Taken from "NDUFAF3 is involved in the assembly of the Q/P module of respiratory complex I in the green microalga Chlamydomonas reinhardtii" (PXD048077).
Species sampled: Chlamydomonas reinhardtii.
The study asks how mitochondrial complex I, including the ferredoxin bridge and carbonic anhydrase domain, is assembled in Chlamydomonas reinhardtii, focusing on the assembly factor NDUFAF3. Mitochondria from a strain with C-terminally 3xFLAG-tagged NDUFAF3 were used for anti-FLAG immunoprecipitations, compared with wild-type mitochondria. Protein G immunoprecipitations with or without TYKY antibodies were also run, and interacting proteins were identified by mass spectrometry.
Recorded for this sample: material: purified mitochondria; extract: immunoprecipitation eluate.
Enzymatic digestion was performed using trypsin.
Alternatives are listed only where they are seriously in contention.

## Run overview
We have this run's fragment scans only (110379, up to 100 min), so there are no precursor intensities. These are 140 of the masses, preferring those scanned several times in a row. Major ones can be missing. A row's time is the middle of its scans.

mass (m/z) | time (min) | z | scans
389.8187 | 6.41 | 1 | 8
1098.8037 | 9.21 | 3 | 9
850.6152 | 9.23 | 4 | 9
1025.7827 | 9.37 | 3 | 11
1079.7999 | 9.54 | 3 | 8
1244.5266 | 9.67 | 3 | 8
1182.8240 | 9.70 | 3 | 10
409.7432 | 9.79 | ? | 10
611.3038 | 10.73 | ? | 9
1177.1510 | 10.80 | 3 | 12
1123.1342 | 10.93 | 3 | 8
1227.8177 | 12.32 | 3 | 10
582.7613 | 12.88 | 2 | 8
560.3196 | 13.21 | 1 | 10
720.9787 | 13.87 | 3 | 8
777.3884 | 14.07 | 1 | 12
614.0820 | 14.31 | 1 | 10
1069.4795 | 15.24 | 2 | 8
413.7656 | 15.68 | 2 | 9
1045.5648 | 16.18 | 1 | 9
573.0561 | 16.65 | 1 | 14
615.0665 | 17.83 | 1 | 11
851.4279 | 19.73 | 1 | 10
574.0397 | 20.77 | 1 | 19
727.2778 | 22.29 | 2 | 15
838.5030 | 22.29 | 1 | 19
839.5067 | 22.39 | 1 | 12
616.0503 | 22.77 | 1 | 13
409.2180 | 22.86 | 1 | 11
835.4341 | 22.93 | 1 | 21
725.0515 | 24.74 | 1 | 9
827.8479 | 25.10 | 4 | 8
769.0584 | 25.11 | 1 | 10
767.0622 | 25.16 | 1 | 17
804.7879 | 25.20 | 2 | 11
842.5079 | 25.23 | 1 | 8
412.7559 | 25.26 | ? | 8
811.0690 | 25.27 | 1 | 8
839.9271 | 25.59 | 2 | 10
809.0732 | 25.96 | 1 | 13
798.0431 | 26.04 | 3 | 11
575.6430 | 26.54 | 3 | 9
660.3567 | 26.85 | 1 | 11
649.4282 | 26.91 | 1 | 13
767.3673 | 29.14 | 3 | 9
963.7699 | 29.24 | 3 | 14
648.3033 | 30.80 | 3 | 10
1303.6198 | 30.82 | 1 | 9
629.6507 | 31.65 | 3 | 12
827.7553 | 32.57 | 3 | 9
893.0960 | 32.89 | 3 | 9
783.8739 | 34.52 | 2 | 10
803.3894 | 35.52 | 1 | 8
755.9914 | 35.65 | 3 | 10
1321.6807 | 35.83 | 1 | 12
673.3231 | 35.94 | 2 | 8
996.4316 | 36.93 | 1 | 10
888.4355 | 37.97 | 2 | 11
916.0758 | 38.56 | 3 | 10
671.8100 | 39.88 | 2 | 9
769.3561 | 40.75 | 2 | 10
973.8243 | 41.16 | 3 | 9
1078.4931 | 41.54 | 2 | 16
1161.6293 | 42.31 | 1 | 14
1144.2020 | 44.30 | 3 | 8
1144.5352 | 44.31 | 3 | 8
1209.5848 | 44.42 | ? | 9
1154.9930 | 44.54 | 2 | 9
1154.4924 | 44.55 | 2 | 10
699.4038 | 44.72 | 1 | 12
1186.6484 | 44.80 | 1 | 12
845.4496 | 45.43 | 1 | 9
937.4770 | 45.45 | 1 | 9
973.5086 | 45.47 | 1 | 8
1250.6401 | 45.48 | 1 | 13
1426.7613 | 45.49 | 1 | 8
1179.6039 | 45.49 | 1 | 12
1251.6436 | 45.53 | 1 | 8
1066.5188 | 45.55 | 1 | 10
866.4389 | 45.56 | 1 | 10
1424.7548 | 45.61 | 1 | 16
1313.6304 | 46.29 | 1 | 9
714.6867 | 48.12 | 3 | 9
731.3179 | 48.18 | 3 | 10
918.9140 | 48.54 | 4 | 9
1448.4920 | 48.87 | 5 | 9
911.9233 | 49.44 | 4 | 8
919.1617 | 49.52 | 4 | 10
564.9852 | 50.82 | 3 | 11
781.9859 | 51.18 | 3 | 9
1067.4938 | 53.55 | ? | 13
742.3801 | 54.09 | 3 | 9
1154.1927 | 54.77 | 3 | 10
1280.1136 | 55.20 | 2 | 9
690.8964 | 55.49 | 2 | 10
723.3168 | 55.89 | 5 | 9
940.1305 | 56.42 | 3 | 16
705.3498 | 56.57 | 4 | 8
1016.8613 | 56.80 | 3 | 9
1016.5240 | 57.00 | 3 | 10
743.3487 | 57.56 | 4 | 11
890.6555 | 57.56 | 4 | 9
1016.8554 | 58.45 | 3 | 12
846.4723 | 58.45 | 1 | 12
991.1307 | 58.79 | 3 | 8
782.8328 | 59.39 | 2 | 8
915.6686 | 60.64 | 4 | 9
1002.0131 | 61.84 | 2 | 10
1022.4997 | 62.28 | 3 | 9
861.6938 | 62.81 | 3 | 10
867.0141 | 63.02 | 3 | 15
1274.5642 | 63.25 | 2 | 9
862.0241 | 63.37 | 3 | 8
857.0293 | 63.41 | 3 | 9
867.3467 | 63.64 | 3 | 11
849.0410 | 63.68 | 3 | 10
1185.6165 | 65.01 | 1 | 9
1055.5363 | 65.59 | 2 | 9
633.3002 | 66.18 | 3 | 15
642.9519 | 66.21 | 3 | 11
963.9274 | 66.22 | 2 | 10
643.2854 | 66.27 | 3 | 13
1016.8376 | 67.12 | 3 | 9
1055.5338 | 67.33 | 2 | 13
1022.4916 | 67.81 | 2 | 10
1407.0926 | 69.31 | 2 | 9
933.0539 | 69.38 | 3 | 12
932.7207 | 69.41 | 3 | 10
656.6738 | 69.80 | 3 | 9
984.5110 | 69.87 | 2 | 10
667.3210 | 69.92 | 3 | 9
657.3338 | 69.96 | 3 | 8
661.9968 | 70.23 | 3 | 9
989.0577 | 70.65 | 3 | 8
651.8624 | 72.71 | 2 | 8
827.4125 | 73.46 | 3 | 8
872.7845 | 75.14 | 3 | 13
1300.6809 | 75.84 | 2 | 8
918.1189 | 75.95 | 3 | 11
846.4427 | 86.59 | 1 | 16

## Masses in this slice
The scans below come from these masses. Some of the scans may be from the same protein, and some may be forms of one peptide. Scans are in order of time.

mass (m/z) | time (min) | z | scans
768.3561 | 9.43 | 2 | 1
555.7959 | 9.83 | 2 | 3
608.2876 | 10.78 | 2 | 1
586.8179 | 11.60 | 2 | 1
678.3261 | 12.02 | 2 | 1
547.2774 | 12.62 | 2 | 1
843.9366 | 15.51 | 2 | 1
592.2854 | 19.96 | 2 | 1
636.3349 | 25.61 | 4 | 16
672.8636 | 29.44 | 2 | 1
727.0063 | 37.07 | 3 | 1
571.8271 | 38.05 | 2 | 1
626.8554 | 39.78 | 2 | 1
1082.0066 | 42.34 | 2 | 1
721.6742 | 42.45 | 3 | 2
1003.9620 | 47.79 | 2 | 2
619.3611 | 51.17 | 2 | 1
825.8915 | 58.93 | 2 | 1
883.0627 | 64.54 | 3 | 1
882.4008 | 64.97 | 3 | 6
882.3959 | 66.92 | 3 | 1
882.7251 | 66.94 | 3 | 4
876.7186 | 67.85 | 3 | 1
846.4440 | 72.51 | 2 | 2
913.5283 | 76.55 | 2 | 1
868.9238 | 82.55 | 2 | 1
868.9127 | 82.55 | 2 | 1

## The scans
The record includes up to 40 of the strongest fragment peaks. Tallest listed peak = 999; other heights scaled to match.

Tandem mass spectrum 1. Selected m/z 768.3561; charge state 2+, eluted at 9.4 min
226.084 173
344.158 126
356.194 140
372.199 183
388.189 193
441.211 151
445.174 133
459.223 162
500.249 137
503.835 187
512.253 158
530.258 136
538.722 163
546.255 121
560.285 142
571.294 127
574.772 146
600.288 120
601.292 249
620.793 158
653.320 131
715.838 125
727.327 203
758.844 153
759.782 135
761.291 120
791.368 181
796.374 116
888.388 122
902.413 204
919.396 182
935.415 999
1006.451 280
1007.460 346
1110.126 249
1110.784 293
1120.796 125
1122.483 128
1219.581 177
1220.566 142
Peak labels: 560.29 (y6) | 791.37 (y9 +SSG) | 935.42 (y11 +GS) | 1006.45 (y12 +A) | 574.77 (y14(2+) +AA) | 1219.58 (y15 +A) | 388.19 (b5) | 459.22 (b6 +A) | 530.26 (b7 +A) | 601.29 (b8 +A) | 919.40 (b12) | 715.84 (y18-18(2+)) | 441.21 (b6-18) | 512.25 (b7-18) | 727.33 (b10-18) | 1007.46 (y12 isotope)
Possible sequences:
- SSAAAAAAGSSSGSSGPGR	strong, 90%
Source protein: Phytoene synthase (CHLRE_03g194300v5, A0A2K3DYK3)

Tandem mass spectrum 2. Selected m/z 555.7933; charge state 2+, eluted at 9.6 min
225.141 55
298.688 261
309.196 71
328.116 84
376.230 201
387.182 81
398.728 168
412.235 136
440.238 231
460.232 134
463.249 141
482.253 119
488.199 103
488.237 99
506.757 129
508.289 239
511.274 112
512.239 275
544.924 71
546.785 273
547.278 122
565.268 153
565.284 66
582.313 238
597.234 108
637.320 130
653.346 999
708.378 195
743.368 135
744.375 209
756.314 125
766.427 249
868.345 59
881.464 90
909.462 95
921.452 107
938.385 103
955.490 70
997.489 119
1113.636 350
Peak labels: 440.24 (y3 +HQR) | 511.27 (y4 +A) | 582.31 (y5 +A) | 653.35 (y6 +A) | 766.43 (y7 +L) | 881.46 (y8 +D) | 565.28 (y5-17) | 328.12 (b3-17) | 512.24 (b5-17) | 546.79 (prec-18(2+)) | 547.28 (prec-17(2+))
Possible sequences:
- QTDLAAAHQR	strong, 90%
Source protein: Uncharacterized protein (CHLRE_10g434200v5, A8IAV8)

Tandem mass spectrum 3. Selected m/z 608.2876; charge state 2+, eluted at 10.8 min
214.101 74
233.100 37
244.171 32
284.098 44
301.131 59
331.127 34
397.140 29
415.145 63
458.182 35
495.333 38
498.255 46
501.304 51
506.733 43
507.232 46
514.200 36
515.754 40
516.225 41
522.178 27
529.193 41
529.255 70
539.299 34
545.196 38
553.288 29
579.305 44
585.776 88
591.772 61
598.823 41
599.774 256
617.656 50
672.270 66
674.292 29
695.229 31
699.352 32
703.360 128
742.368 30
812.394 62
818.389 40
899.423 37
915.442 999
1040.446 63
Peak labels: 501.30 (y4) | 703.36 (y6 +SD) | 818.39 (y7 +D) | 915.44 (y8 +P) | 301.13 (b2 +WN) | 506.73 (y9-17(2+)) | 599.77 (prec-17(2+)) | 415.15 (internal PDSD) | 507.23 (y9-17(2+) isotope)
Possible sequences:
- WNPDSDEKPK	strong, 90%
Source protein: Succinate dehydrogenase [ubiquinone] iron-sulfur subunit, mitochondrial (CHLRE_06g264200v5, A8HX04)

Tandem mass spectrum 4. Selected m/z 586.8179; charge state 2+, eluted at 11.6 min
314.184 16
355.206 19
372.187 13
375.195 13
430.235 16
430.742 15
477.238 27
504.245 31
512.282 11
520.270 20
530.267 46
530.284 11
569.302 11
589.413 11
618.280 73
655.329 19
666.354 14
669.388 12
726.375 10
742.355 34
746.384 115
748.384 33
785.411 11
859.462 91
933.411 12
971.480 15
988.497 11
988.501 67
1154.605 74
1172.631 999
Peak labels: 375.20 (y3 +AER) | 504.25 (y4 +E) | 618.28 (y5 +N) | 746.38 (y6 +K) | 859.46 (y7 +L) | 430.24 (y7(2+)) | 988.50 (y8 +E) | 530.27 (y9(2+) +A) | 669.39 (b6) | 971.48 (y8-17) | 372.19 (internal KNE)
Possible sequences:
- LAELKNEAER	very strong, 99%
Source protein: Uncharacterized protein (CHLRE_10g434200v5, A8IAV8)

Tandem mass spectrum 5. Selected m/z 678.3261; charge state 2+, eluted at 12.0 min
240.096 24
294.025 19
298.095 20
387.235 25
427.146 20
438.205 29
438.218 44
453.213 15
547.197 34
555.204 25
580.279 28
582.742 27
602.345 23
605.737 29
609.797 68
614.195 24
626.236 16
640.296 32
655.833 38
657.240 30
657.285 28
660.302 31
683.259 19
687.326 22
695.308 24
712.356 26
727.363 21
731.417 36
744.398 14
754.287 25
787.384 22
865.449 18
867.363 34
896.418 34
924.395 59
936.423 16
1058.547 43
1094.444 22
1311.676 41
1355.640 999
Peak labels: 602.35 (y6) | 1058.55 (y11) | 609.80 (y12(2+) +C[Carbamidomethyl]) | 298.10 (b2 +HC[Carbamidomethyl]) | 427.15 (b3 +E) | 555.20 (b4 +Q) | 626.24 (b5 +A) | 683.26 (b6 +G) | 754.29 (b7 +A) | 867.36 (b8 +I) | 924.40 (b9 +G) | 1355.64 (prec)
Possible sequences:
- HC[Carbamidomethyl]EQAGAIGVDAK	very strong, 99%
Source protein: Large ribosomal subunit protein uL1 (RPL10A, Q9SW75)

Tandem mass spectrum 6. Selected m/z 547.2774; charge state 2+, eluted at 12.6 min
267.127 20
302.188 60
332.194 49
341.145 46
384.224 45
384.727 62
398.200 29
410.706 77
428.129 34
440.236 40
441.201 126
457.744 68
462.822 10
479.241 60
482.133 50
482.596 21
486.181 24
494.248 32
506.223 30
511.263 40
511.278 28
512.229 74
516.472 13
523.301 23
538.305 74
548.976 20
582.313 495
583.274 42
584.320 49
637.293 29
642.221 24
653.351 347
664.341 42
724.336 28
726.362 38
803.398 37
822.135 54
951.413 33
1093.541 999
Relative to scan 2, the neutral mass is about 17.03 Da lighter. Shared peaks include scan 2's y3, y4, y5 and y6.
Peak labels: 440.24 (y3 +HQR) | 511.28 (y4 +A) | 582.31 (y5 +A) | 653.35 (y6 +A) | 441.20 (b4) | 512.23 (b5 +A) | 583.27 (b6 +A) | 494.25 (y4-17) | 637.29 (b7-17) | 1093.54 (prec)
Possible sequences:
- [Gln->pyro-Glu]-QTDLAAAHQR	strong, 90%
Source protein: Uncharacterized protein (CHLRE_10g434200v5, A8IAV8)

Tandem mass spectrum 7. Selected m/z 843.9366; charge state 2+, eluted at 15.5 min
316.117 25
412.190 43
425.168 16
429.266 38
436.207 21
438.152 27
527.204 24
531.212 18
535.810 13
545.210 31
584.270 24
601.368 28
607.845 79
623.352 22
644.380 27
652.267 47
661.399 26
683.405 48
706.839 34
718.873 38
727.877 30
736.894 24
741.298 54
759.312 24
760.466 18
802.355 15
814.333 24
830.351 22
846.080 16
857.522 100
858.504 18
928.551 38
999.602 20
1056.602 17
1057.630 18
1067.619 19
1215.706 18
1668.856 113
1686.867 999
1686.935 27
Peak labels: 661.40 (y6) | 760.47 (y7 +V) | 857.52 (y8 +P) | 429.27 (y8(2+)) | 928.55 (y9 +A) | 999.60 (y10 +A) | 1056.60 (y11 +G) | 607.85 (y13(2+) +GT) | 736.89 (y15(2+) +EE) | 759.31 (b8) | 830.35 (b9 +A) | 644.38 (y6-17) | 727.88 (y15-18(2+)) | 741.30 (b8-18) | 802.36 (a9) | 1686.87 (prec)
Possible sequences:
- DVEEGTGAAPVKGSTIR	very strong, 99%
Source protein: peptidylprolyl isomerase (CHLRE_16g675550v5, A0A2K3CVE9)

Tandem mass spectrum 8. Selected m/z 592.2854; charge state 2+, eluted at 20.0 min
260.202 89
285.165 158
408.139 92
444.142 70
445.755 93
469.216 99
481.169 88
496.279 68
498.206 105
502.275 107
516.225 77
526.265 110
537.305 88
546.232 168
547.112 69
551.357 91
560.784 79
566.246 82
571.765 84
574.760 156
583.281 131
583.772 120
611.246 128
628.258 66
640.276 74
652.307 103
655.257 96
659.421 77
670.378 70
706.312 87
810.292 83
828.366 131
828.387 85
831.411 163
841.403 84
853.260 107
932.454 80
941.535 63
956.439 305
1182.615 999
Peak labels: 260.20 (y2 +LK) | 537.31 (y4 +YN) | 831.41 (y6 +YM) | 932.45 (y7 +T) | 516.23 (b4) | 526.27 (y8-18(2+)) | 498.21 (b4-18) | 583.28 (prec-18(2+)) | 583.77 (prec-17(2+))
Possible sequences:
- NHTYMYNLK	very strong, 98%
Source protein: Mitochondrial NADH:ubiquinone oxidoreductase 16 kDa subunit (CHLRE_08g378050v5, Q6QAY0)

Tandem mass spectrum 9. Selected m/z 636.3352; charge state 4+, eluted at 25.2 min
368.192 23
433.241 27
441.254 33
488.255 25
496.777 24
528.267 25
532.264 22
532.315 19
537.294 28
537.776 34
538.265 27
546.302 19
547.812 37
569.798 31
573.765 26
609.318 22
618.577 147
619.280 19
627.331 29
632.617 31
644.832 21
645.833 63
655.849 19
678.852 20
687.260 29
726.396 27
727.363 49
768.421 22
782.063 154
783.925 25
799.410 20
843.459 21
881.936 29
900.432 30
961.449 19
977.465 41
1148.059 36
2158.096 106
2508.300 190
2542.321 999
Peak labels: none made
Possible sequences: unidentified

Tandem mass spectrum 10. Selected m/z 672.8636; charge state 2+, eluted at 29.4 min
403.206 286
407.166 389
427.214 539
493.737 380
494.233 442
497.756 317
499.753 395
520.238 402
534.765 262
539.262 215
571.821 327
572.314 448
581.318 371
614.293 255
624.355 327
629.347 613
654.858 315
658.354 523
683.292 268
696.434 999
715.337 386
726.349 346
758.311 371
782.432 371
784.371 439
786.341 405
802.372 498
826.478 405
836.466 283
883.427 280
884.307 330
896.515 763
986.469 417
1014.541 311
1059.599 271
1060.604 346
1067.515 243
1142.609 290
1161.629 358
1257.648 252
Peak labels: 696.43 (y6) | 896.52 (y8 +AE) | 1059.60 (y9 +Y) | 629.35 (y11(2+) +PT) | 520.24 (b5) | 786.34 (b7 +EH) | 986.47 (b9 +LS) | 493.74 (b9(2+)) | 1142.61 (y10-18) | 571.82 (y10-18(2+)) | 572.31 (y10-17(2+)) | 1067.52 (b10-18) | 1060.60 (y9 isotope)
Possible sequences:
- SPTYAEHLSVIK	very strong, 99%
Source protein: Peroxisomal biogenesis factor 11 (CHLRE_06g263300v5, A0A2K3DMT5)

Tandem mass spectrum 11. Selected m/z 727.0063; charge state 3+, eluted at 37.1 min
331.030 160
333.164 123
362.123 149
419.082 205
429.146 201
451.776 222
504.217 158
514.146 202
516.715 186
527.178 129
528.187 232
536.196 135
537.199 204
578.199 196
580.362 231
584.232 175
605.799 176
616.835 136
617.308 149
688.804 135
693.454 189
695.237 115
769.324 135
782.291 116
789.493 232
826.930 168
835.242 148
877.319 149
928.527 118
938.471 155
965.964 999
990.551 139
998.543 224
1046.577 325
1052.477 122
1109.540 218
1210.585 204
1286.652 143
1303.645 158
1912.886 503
Peak labels: 789.49 (y6) | 616.84 (y10(2+)) | 826.93 (y14(2+)) | 965.96 (y16(2+) +YD) | 527.18 (b4) | 1286.65 (y11-17) | 1912.89 (y16-18)
Possible sequences:
- TM[Oxidation]YDDYAANAEEPIIYKR	weak, 60%
Source protein: Mitochondrial NADH:ubiquinone oxidoreductase 16 kDa subunit (CHLRE_08g378050v5, Q6QAY0), if the peptide is right

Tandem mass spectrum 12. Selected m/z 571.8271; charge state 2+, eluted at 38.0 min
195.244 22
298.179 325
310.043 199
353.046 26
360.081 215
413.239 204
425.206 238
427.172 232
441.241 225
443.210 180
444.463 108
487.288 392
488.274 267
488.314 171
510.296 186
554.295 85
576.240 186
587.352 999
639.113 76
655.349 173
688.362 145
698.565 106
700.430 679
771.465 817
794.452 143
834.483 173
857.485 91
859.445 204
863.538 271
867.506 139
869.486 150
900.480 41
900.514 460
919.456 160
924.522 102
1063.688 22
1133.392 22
Peak labels: 488.27 (y4) | 587.35 (y5 +V) | 700.43 (y6 +L) | 771.47 (y7 +A) | 900.51 (y8 +E) | 443.21 (b4) | 655.35 (b6 +LV) | 425.21 (b4-18) | 413.24 (internal EALV) | 441.24 (internal VNQV)
Possible sequences:
- ELEALVNQVK	very strong, 99%
Source protein: Dihydroorotate dehydrogenase (quinone), mitochondrial (CHLRE_03g199423v5, A0A2K3DZJ5)

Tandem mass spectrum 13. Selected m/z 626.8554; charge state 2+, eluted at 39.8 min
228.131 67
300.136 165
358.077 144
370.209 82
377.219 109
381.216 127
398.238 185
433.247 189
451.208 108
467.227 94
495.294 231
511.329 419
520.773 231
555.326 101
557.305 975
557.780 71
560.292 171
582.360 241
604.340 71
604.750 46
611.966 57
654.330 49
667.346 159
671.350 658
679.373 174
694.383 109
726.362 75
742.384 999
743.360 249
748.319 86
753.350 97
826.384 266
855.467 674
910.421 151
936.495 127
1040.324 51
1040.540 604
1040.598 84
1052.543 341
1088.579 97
Peak labels: none made
Possible sequences: not identified

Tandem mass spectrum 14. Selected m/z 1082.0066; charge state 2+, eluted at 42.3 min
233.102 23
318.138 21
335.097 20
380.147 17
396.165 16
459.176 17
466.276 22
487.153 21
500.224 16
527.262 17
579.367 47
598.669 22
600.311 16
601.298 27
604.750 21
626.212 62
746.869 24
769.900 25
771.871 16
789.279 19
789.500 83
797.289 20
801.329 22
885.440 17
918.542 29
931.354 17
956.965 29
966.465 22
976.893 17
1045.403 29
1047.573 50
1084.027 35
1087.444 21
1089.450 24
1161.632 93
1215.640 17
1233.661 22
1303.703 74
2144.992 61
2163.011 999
Peak labels: 466.28 (y3 +YKR) | 579.37 (y4 +I) | 789.50 (y6 +PI) | 918.54 (y7 +E) | 1047.57 (y8 +E) | 1303.70 (y11 +ANA) | 396.17 (b3 +TMY) | 626.21 (b5 +DD) | 789.28 (b6 +Y) | 931.35 (b8 +AA) | 1045.40 (b9 +N) | 1215.64 (y10-17) | 956.97 (y16-18(2+)) | 2163.01 (prec)
Possible sequences:
- TMYDDYAANAEEPIIYKR	very strong, 99%
Source protein: Mitochondrial NADH:ubiquinone oxidoreductase 16 kDa subunit (CHLRE_08g378050v5, Q6QAY0)

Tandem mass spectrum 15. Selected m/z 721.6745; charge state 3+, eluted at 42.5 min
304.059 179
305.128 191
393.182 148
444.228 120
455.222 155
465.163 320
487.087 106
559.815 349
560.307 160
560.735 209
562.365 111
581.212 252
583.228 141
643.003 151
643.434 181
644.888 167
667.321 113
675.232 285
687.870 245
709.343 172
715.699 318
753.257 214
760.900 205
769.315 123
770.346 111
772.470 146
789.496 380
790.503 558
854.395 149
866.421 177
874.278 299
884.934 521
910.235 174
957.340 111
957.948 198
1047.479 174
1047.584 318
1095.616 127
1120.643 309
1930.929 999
Peak labels: 789.50 (y6) | 1047.58 (y8 +EE) | 559.82 (y9(2+) +A) | 687.87 (y12(2+) +AAN) | 1930.93 (y16) | 772.47 (y6-17) | 760.90 (y13-17(2+)) | 465.16 (internal DDYA)
Possible sequences:
- TMYDDYAANAEEPIIYKR	strong, 90%
Source protein: Mitochondrial NADH:ubiquinone oxidoreductase 16 kDa subunit (CHLRE_08g378050v5, Q6QAY0)

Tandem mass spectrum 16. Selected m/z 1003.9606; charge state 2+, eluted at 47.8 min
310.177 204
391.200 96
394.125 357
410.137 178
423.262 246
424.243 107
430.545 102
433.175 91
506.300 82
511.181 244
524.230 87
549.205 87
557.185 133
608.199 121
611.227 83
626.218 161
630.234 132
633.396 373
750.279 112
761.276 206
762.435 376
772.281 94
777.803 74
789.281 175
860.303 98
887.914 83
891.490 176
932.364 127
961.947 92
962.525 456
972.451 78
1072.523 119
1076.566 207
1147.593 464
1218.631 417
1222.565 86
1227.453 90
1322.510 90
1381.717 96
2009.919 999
Compared with scan 14, the neutral mass is about 156.09 Da lighter. Recurring here: that scan's b5 and b6. Shifted by that mass: scan 14's y3 to 310.18 (y2 here), y6 to 633.40 (y5 here), y7 to 762.44 (y6 here), y8 to 891.49 (y7 here), y11 to 1147.59 (y10 here).
Peak labels: 310.18 (y2 +YK) | 423.26 (y3 +I) | 633.40 (y5 +PI) | 762.44 (y6 +E) | 891.49 (y7 +E) | 962.53 (y8 +A) | 1076.57 (y9 +N) | 1147.59 (y10 +A) | 1218.63 (y11 +A) | 1381.72 (y12 +Y) | 887.91 (y15(2+) +YDD) | 511.18 (b4) | 626.22 (b5 +D) | 789.28 (b6 +Y) | 860.30 (b7 +A) | 608.20 (b5-18) | 1227.45 (b11-18) | 394.13 (internal YDD) | 410.14 (internal MYD)
Possible sequences:
- TMYDDYAANAEEPIIYK	very strong, 99%
Source protein: Mitochondrial NADH:ubiquinone oxidoreductase 16 kDa subunit (CHLRE_08g378050v5, Q6QAY0)

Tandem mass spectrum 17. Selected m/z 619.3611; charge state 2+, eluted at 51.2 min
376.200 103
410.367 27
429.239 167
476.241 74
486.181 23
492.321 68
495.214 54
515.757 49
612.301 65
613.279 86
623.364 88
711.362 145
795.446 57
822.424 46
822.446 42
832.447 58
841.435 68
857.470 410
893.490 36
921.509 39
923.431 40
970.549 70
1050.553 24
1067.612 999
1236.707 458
Peak labels: 492.32 (y4) | 623.36 (y5 +M) | 857.47 (y7 +PH) | 429.24 (y7(2+)) | 970.55 (y8 +L) | 1067.61 (y9 +P) | 612.30 (internal PHMFV) | 711.36 (internal PHMFVV)
Possible sequences:
- VAPLPHMFVVK	very strong, 99%
Source protein: Succinate dehydrogenase [ubiquinone] iron-sulfur subunit, mitochondrial (CHLRE_06g264200v5, A8HX04)

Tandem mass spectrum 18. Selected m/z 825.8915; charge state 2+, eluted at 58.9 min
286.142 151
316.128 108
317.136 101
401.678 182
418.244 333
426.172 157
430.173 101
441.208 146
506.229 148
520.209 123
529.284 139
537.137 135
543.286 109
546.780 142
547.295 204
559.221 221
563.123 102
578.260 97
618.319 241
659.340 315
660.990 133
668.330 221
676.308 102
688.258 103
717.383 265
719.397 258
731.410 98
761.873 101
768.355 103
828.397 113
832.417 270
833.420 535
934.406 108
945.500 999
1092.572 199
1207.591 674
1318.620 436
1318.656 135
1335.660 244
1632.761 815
Peak labels: 418.24 (y3 +KDR) | 618.32 (y5 +AE) | 717.38 (y6 +V) | 832.42 (y7 +D) | 945.50 (y8 +L) | 1092.57 (y9 +F) | 546.78 (y9(2+)) | 1207.59 (y10 +D) | 1335.66 (y11 +Q) | 668.33 (y11(2+)) | 316.13 (b2 +EW) | 559.22 (b4 +QD) | 934.41 (b7 +FLD) | 1318.62 (y11-17) | 426.17 (b3-18) | 286.14 (internal DVA) | 430.17 (internal WQD)
Possible sequences:
- EWQDFLDVAEKDR	very strong, 99%
Source protein: Mitochondrial NADH:ubiquinone oxidoreductase 16 kDa subunit (CHLRE_08g378050v5, Q6QAY0)

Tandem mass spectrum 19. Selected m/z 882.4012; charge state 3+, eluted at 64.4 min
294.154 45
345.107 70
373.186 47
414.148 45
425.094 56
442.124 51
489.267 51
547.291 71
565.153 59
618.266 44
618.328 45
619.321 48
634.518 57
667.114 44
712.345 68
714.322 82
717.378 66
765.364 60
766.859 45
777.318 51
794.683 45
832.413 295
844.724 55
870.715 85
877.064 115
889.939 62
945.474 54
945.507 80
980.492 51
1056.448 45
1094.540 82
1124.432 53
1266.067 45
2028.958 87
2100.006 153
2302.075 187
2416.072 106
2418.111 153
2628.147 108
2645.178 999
Against scan 18, this peptide measures about 994.41 Da heavier. Shared peaks include that scan's y5, y6, y7 and y8.
Peak labels: 547.29 (y4) | 618.33 (y5 +A) | 717.38 (y6 +V) | 832.41 (y7 +D) | 945.51 (y8 +L) | 889.94 (y14(2+)) | 2028.96 (y16 +SY) | 2100.01 (y17 +A) | 2302.08 (y19 +DS) | 1266.07 (y21(2+) +ND) | 1124.43 (b10) | 777.32 (b13(2+) +WQD) | 442.12 (b4-17) | 2645.18 (prec) | 345.11 (internal NDD)
Possible sequences:
- NNDDSASYKEWQDFLDVAEKDR	very strong, 99%
Source protein: Mitochondrial NADH:ubiquinone oxidoreductase 16 kDa subunit (CHLRE_08g378050v5, Q6QAY0)

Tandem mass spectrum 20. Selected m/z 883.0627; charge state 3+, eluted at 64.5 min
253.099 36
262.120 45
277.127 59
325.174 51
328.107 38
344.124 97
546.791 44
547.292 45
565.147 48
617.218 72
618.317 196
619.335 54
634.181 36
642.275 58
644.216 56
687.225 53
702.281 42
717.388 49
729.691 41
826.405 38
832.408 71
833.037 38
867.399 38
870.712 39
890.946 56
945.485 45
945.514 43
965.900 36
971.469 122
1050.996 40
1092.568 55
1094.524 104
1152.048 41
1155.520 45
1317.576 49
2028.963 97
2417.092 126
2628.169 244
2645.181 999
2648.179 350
Peak labels: 547.29 (y4) | 618.32 (y5 +A) | 717.39 (y6 +V) | 832.41 (y7 +D) | 945.51 (y8 +L) | 1092.57 (y9 +F) | 546.79 (y9(2+)) | 1051.00 (y17(2+)) | 1094.52 (y18(2+) +S) | 1152.05 (y19(2+) +D) | 344.12 (b3 +NND) | 617.22 (b6 +DSA) | 687.23 (b7-17)
Possible sequences:
- NNDDSASYKEWQ[Deamidated]DFLDVAEKDR via the M+1 peak	strong, 90%
Source protein: Mitochondrial NADH:ubiquinone oxidoreductase 16 kDa subunit (CHLRE_08g378050v5, Q6QAY0)

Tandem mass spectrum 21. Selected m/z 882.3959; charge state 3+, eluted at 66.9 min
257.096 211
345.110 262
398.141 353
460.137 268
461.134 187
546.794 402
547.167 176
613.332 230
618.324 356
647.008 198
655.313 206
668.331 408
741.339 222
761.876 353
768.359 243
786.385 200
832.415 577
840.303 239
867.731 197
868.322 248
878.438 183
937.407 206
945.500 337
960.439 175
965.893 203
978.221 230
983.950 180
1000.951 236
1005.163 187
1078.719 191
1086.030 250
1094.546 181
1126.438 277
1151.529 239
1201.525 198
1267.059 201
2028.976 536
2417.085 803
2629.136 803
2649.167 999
Same precursor as scan 19, but 3 min later. Shared peaks include that scan's y5, y7, y8 and y16.
Peak labels: 618.32 (y5) | 832.42 (y7 +DV) | 945.50 (y8 +L) | 546.79 (y9(2+) +F) | 668.33 (y11(2+) +QD) | 2028.98 (y16) | 1151.53 (y19(2+) +DSA) | 2417.09 (y20 +D)
Possible sequences:
- NNDDSASYKEWQDFLDVAEKDR	strong, 90%
Source protein: Mitochondrial NADH:ubiquinone oxidoreductase 16 kDa subunit (CHLRE_08g378050v5, Q6QAY0)

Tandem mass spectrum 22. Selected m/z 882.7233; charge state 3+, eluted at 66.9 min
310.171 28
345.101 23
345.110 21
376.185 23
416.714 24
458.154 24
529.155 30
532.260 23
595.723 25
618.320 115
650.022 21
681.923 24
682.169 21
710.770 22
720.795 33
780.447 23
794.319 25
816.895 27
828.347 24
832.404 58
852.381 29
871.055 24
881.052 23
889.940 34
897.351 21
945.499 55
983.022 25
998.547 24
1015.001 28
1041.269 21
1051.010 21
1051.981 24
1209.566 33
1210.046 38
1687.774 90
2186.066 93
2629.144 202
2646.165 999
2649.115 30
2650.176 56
Peak labels: 618.32 (y5) | 832.40 (y7 +DV) | 416.71 (y7(2+)) | 945.50 (y8 +L) | 889.94 (y14(2+)) | 1015.00 (y16(2+) +SY) | 345.10 (b3 +N[Deamidated]ND) | 816.90 (y13-18(2+)) | 529.16 (b5-18) | 2646.17 (prec)
Possible sequences:
- N[Deamidated]NDDSASYKEWQDFLDVAEKDR	weak, 45%
- NN[Deamidated]DDSASYKEWQDFLDVAEKDR	weak, 40%
Source protein: Mitochondrial NADH:ubiquinone oxidoreductase 16 kDa subunit (CHLRE_08g378050v5, Q6QAY0)

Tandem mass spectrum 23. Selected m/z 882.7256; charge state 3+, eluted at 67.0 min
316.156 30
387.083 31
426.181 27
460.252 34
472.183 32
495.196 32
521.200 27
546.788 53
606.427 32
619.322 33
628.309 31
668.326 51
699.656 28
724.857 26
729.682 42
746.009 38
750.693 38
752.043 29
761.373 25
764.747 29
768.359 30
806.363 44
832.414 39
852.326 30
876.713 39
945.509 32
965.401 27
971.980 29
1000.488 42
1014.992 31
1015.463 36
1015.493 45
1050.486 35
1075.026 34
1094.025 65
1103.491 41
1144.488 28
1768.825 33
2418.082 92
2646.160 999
Peak labels: 832.41 (y7) | 945.51 (y8 +L) | 546.79 (y9(2+) +F) | 668.33 (y11(2+) +QD) | 761.37 (y12(2+) +W) | 1014.99 (y16(2+)) | 1050.49 (y17(2+) +A) | 1094.03 (y18(2+) +S) | 965.40 (b16(2+)) | 876.71 (prec-18(3+)) | 2646.16 (prec) | 1015.49 (y16(2+) isotope)
Possible sequences:
- NN[Deamidated]DDSASYKEWQDFLDVAEKDR	weak, 45%
- N[Deamidated]NDDSASYKEWQDFLDVAEKDR	very weak, 35%
Source protein: Mitochondrial NADH:ubiquinone oxidoreductase 16 kDa subunit (CHLRE_08g378050v5, Q6QAY0), if the peptide is right

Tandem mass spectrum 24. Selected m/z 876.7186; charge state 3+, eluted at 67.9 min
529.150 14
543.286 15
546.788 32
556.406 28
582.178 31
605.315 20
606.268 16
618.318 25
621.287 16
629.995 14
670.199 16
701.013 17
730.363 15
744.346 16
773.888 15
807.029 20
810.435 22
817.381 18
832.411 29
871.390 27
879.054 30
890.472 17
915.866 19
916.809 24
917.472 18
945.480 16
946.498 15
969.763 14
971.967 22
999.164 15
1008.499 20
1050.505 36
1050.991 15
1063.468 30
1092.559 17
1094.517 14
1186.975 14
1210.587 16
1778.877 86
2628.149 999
Peak labels: 618.32 (y5) | 832.41 (y7 +DV) | 1092.56 (y9 +FL) | 546.79 (y9(2+)) | 1778.88 (y14) | 1050.51 (y17(2+) +ASY) | 529.15 (b5) | 817.38 (y13-17(2+)) | 582.18 (b6-18) | 670.20 (b7-17) | 2628.15 (prec)
Possible sequences:
- NN[Ammonia-loss]DDSASYKEWQDFLDVAEKDR	very weak, 20%
- N[Ammonia-loss]NDDSASYKEWQDFLDVAEKDR	very weak, 20%
Source protein: Mitochondrial NADH:ubiquinone oxidoreductase 16 kDa subunit (CHLRE_08g378050v5, Q6QAY0), if the peptide is right

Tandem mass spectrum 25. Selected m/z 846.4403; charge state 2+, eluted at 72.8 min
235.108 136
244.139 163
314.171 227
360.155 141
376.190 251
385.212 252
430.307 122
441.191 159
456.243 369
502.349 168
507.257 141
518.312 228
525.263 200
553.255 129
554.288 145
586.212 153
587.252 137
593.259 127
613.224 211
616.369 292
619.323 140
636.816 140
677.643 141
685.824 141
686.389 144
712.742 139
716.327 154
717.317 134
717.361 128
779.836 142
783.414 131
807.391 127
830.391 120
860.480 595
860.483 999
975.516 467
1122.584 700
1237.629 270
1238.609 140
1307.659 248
Peak labels: 430.31 (y4) | 616.37 (y6 +DA) | 860.48 (y8 +PF) | 975.52 (y9 +D) | 1122.58 (y10 +F) | 1307.66 (y12 +AN) | 314.17 (b3 +ALE) | 385.21 (b4 +A) | 456.24 (b5 +A) | 717.36 (b7 +NF) | 553.26 (b6-17) | 360.16 (internal FDP)
Possible sequences:
- ALEAANFDPFDAGLLK	very strong, 99%
Source protein: Phytoene synthase (CHLRE_03g194300v5, A0A2K3DYK3)

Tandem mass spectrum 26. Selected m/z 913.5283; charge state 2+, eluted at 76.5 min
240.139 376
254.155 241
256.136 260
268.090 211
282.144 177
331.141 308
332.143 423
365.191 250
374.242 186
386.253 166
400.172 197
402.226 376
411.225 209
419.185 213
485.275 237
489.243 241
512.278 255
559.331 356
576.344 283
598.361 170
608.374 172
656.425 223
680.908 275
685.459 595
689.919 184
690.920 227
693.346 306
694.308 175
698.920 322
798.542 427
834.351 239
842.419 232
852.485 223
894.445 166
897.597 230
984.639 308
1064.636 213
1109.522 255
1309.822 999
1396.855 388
Peak labels: none made
Possible sequences: unidentified

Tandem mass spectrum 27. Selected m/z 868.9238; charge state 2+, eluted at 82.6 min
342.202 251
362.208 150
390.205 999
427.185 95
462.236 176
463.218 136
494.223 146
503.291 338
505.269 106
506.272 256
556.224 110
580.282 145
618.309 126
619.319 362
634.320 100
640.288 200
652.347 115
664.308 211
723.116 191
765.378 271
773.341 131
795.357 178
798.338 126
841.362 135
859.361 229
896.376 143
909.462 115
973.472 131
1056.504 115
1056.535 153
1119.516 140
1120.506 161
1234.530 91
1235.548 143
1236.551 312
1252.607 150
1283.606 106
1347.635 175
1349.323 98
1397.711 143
Peak labels: 462.24 (y3 +WEK) | 859.36 (y6 +SYM[Oxidation]) | 1119.52 (y8 +FL) | 1234.53 (y9 +D) | 1347.64 (y10 +L) | 390.21 (b3 +[Acetyl]-AYI) | 503.29 (b4 +L) | 618.31 (b5 +D) | 765.38 (b6 +F) | 841.36 (y6-18) | 362.21 (a3) | 342.20 (internal ILD) | 463.22 (internal DFLS)
Possible sequences:
- [Acetyl]-AYILDFLSYM[Oxidation]WEK	very strong, 99%
Source protein: Mitochondrial NADH:ubiquinone oxidoreductase 16 kDa subunit (CHLRE_08g378050v5, Q6QAY0)

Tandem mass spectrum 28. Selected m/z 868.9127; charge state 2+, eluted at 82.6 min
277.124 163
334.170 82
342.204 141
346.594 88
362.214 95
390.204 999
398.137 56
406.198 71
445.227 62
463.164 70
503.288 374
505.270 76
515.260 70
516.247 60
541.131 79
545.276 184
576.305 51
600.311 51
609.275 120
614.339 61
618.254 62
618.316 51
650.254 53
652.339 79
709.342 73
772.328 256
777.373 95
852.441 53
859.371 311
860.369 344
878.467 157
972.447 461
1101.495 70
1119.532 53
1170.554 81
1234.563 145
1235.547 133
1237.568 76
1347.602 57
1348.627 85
The same precursor as scan 27 and at about the same time. The peaks in common include scan 27's b3, b4, b5, y6 and y8.
Peak labels: 609.28 (y4) | 772.33 (y5 +Y) | 859.37 (y6 +S) | 972.45 (y7 +L) | 1119.53 (y8 +F) | 1234.56 (y9 +D) | 390.20 (b3 +[Acetyl]-AYI) | 503.29 (b4 +L) | 618.32 (b5 +D) | 878.47 (b7 +FL) | 545.28 (y4-64) | 1101.50 (y8-18) | 1170.55 (y9-64) | 600.31 (b5-18) | 362.21 (a3) | 342.20 (internal ILD) | 398.14 (internal SYM[Oxidation]) | 463.16 (internal M[Oxidation]WE) | 505.27 (internal YILD) | 860.37 (y6 isotope)
Possible sequences:
- [Acetyl]-AYILDFLSYM[Oxidation]WEK	strong, 95%
Source protein: Mitochondrial NADH:ubiquinone oxidoreductase 16 kDa subunit (CHLRE_08g378050v5, Q6QAY0)

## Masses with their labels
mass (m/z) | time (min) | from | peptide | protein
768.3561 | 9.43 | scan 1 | SSAAAAAAGSSSGSSGPGR | Phytoene synthase (A0A2K3DYK3)
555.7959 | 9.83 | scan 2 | QTDLAAAHQR | Uncharacterized protein (A8IAV8)
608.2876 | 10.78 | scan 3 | WNPDSDEKPK | Succinate dehydrogenase [ubiquinone] iron-sulfur subunit, mitochondrial (A8HX04)
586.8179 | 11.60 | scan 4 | LAELKNEAER | Uncharacterized protein (A8IAV8)
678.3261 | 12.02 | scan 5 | HC[Carbamidomethyl]EQAGAIGVDAK | RPL10A
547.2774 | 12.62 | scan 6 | [Gln->pyro-Glu]-QTDLAAAHQR | Uncharacterized protein (A8IAV8)
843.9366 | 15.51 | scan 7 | DVEEGTGAAPVKGSTIR | peptidylprolyl isomerase (A0A2K3CVE9)
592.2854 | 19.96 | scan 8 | NHTYMYNLK | Mitochondrial NADH:ubiquinone oxidoreductase 16 kDa subunit (Q6QAY0)
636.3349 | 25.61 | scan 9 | unknown | -
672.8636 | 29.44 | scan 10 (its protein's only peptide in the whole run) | SPTYAEHLSVIK | Peroxisomal biogenesis factor 11 (A0A2K3DMT5) (rests on one peptide)
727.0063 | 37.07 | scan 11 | TM[Oxidation]YDDYAANAEEPIIYKR (uncertain) | Mitochondrial NADH:ubiquinone oxidoreductase 16 kDa subunit (Q6QAY0), if the peptide is right
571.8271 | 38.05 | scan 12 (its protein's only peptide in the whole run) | ELEALVNQVK | Dihydroorotate dehydrogenase (quinone), mitochondrial (A0A2K3DZJ5) (rests on one peptide)
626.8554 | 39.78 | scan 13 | unknown | -
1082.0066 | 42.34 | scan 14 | TMYDDYAANAEEPIIYKR | Mitochondrial NADH:ubiquinone oxidoreductase 16 kDa subunit (Q6QAY0)
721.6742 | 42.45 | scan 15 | TMYDDYAANAEEPIIYKR | Mitochondrial NADH:ubiquinone oxidoreductase 16 kDa subunit (Q6QAY0)
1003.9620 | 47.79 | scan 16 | TMYDDYAANAEEPIIYK | Mitochondrial NADH:ubiquinone oxidoreductase 16 kDa subunit (Q6QAY0)
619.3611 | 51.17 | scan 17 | VAPLPHMFVVK | Succinate dehydrogenase [ubiquinone] iron-sulfur subunit, mitochondrial (A8HX04)
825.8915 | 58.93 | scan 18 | EWQDFLDVAEKDR | Mitochondrial NADH:ubiquinone oxidoreductase 16 kDa subunit (Q6QAY0)
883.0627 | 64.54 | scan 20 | NNDDSASYKEWQ[Deamidated]DFLDVAEKDR via the M+1 peak | Mitochondrial NADH:ubiquinone oxidoreductase 16 kDa subunit (Q6QAY0)
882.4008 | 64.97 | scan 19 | NNDDSASYKEWQDFLDVAEKDR | Mitochondrial NADH:ubiquinone oxidoreductase 16 kDa subunit (Q6QAY0)
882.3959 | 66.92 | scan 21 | NNDDSASYKEWQDFLDVAEKDR | Mitochondrial NADH:ubiquinone oxidoreductase 16 kDa subunit (Q6QAY0)
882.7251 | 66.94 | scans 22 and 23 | NN[Deamidated]DDSASYKEWQDFLDVAEKDR (only a guess) | Mitochondrial NADH:ubiquinone oxidoreductase 16 kDa subunit (Q6QAY0), if the peptide is right
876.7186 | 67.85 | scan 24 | NN[Ammonia-loss]DDSASYKEWQDFLDVAEKDR (only a guess) | Mitochondrial NADH:ubiquinone oxidoreductase 16 kDa subunit (Q6QAY0), if the peptide is right
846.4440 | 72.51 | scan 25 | ALEAANFDPFDAGLLK | Phytoene synthase (A0A2K3DYK3)
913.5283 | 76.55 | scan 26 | unknown | -
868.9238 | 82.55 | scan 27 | [Acetyl]-AYILDFLSYM[Oxidation]WEK | Mitochondrial NADH:ubiquinone oxidoreductase 16 kDa subunit (Q6QAY0)
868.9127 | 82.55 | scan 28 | [Acetyl]-AYILDFLSYM[Oxidation]WEK | Mitochondrial NADH:ubiquinone oxidoreductase 16 kDa subunit (Q6QAY0)

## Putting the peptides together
- Scans 1 and 25: 2 peptides of Phytoene synthase (CHLRE_03g194300v5, A0A2K3DYK3). These scans cover residues 191-209 and 364-379 of its 405 residues.
- Scans 2, 4 and 6: 2 peptides of Uncharacterized protein (CHLRE_10g434200v5, A8IAV8). These scans cover residues 113-132 of its 173 residues.
- Scans 3 and 17: 2 peptides of Succinate dehydrogenase [ubiquinone] iron-sulfur subunit, mitochondrial (CHLRE_06g264200v5, A8HX04). These scans cover residues 65-74 and 144-154 of its 291 residues.
- Scans 8, 14, 15, 16, 18, 19, 20, 21, 22, 27 and 28: 6 peptides of Mitochondrial NADH:ubiquinone oxidoreductase 16 kDa subunit (CHLRE_08g378050v5, Q6QAY0). These scans cover residues 2-36, 48-65 and 84-92 of its 130 residues. Scans 11, 23 and 24 may belong here too.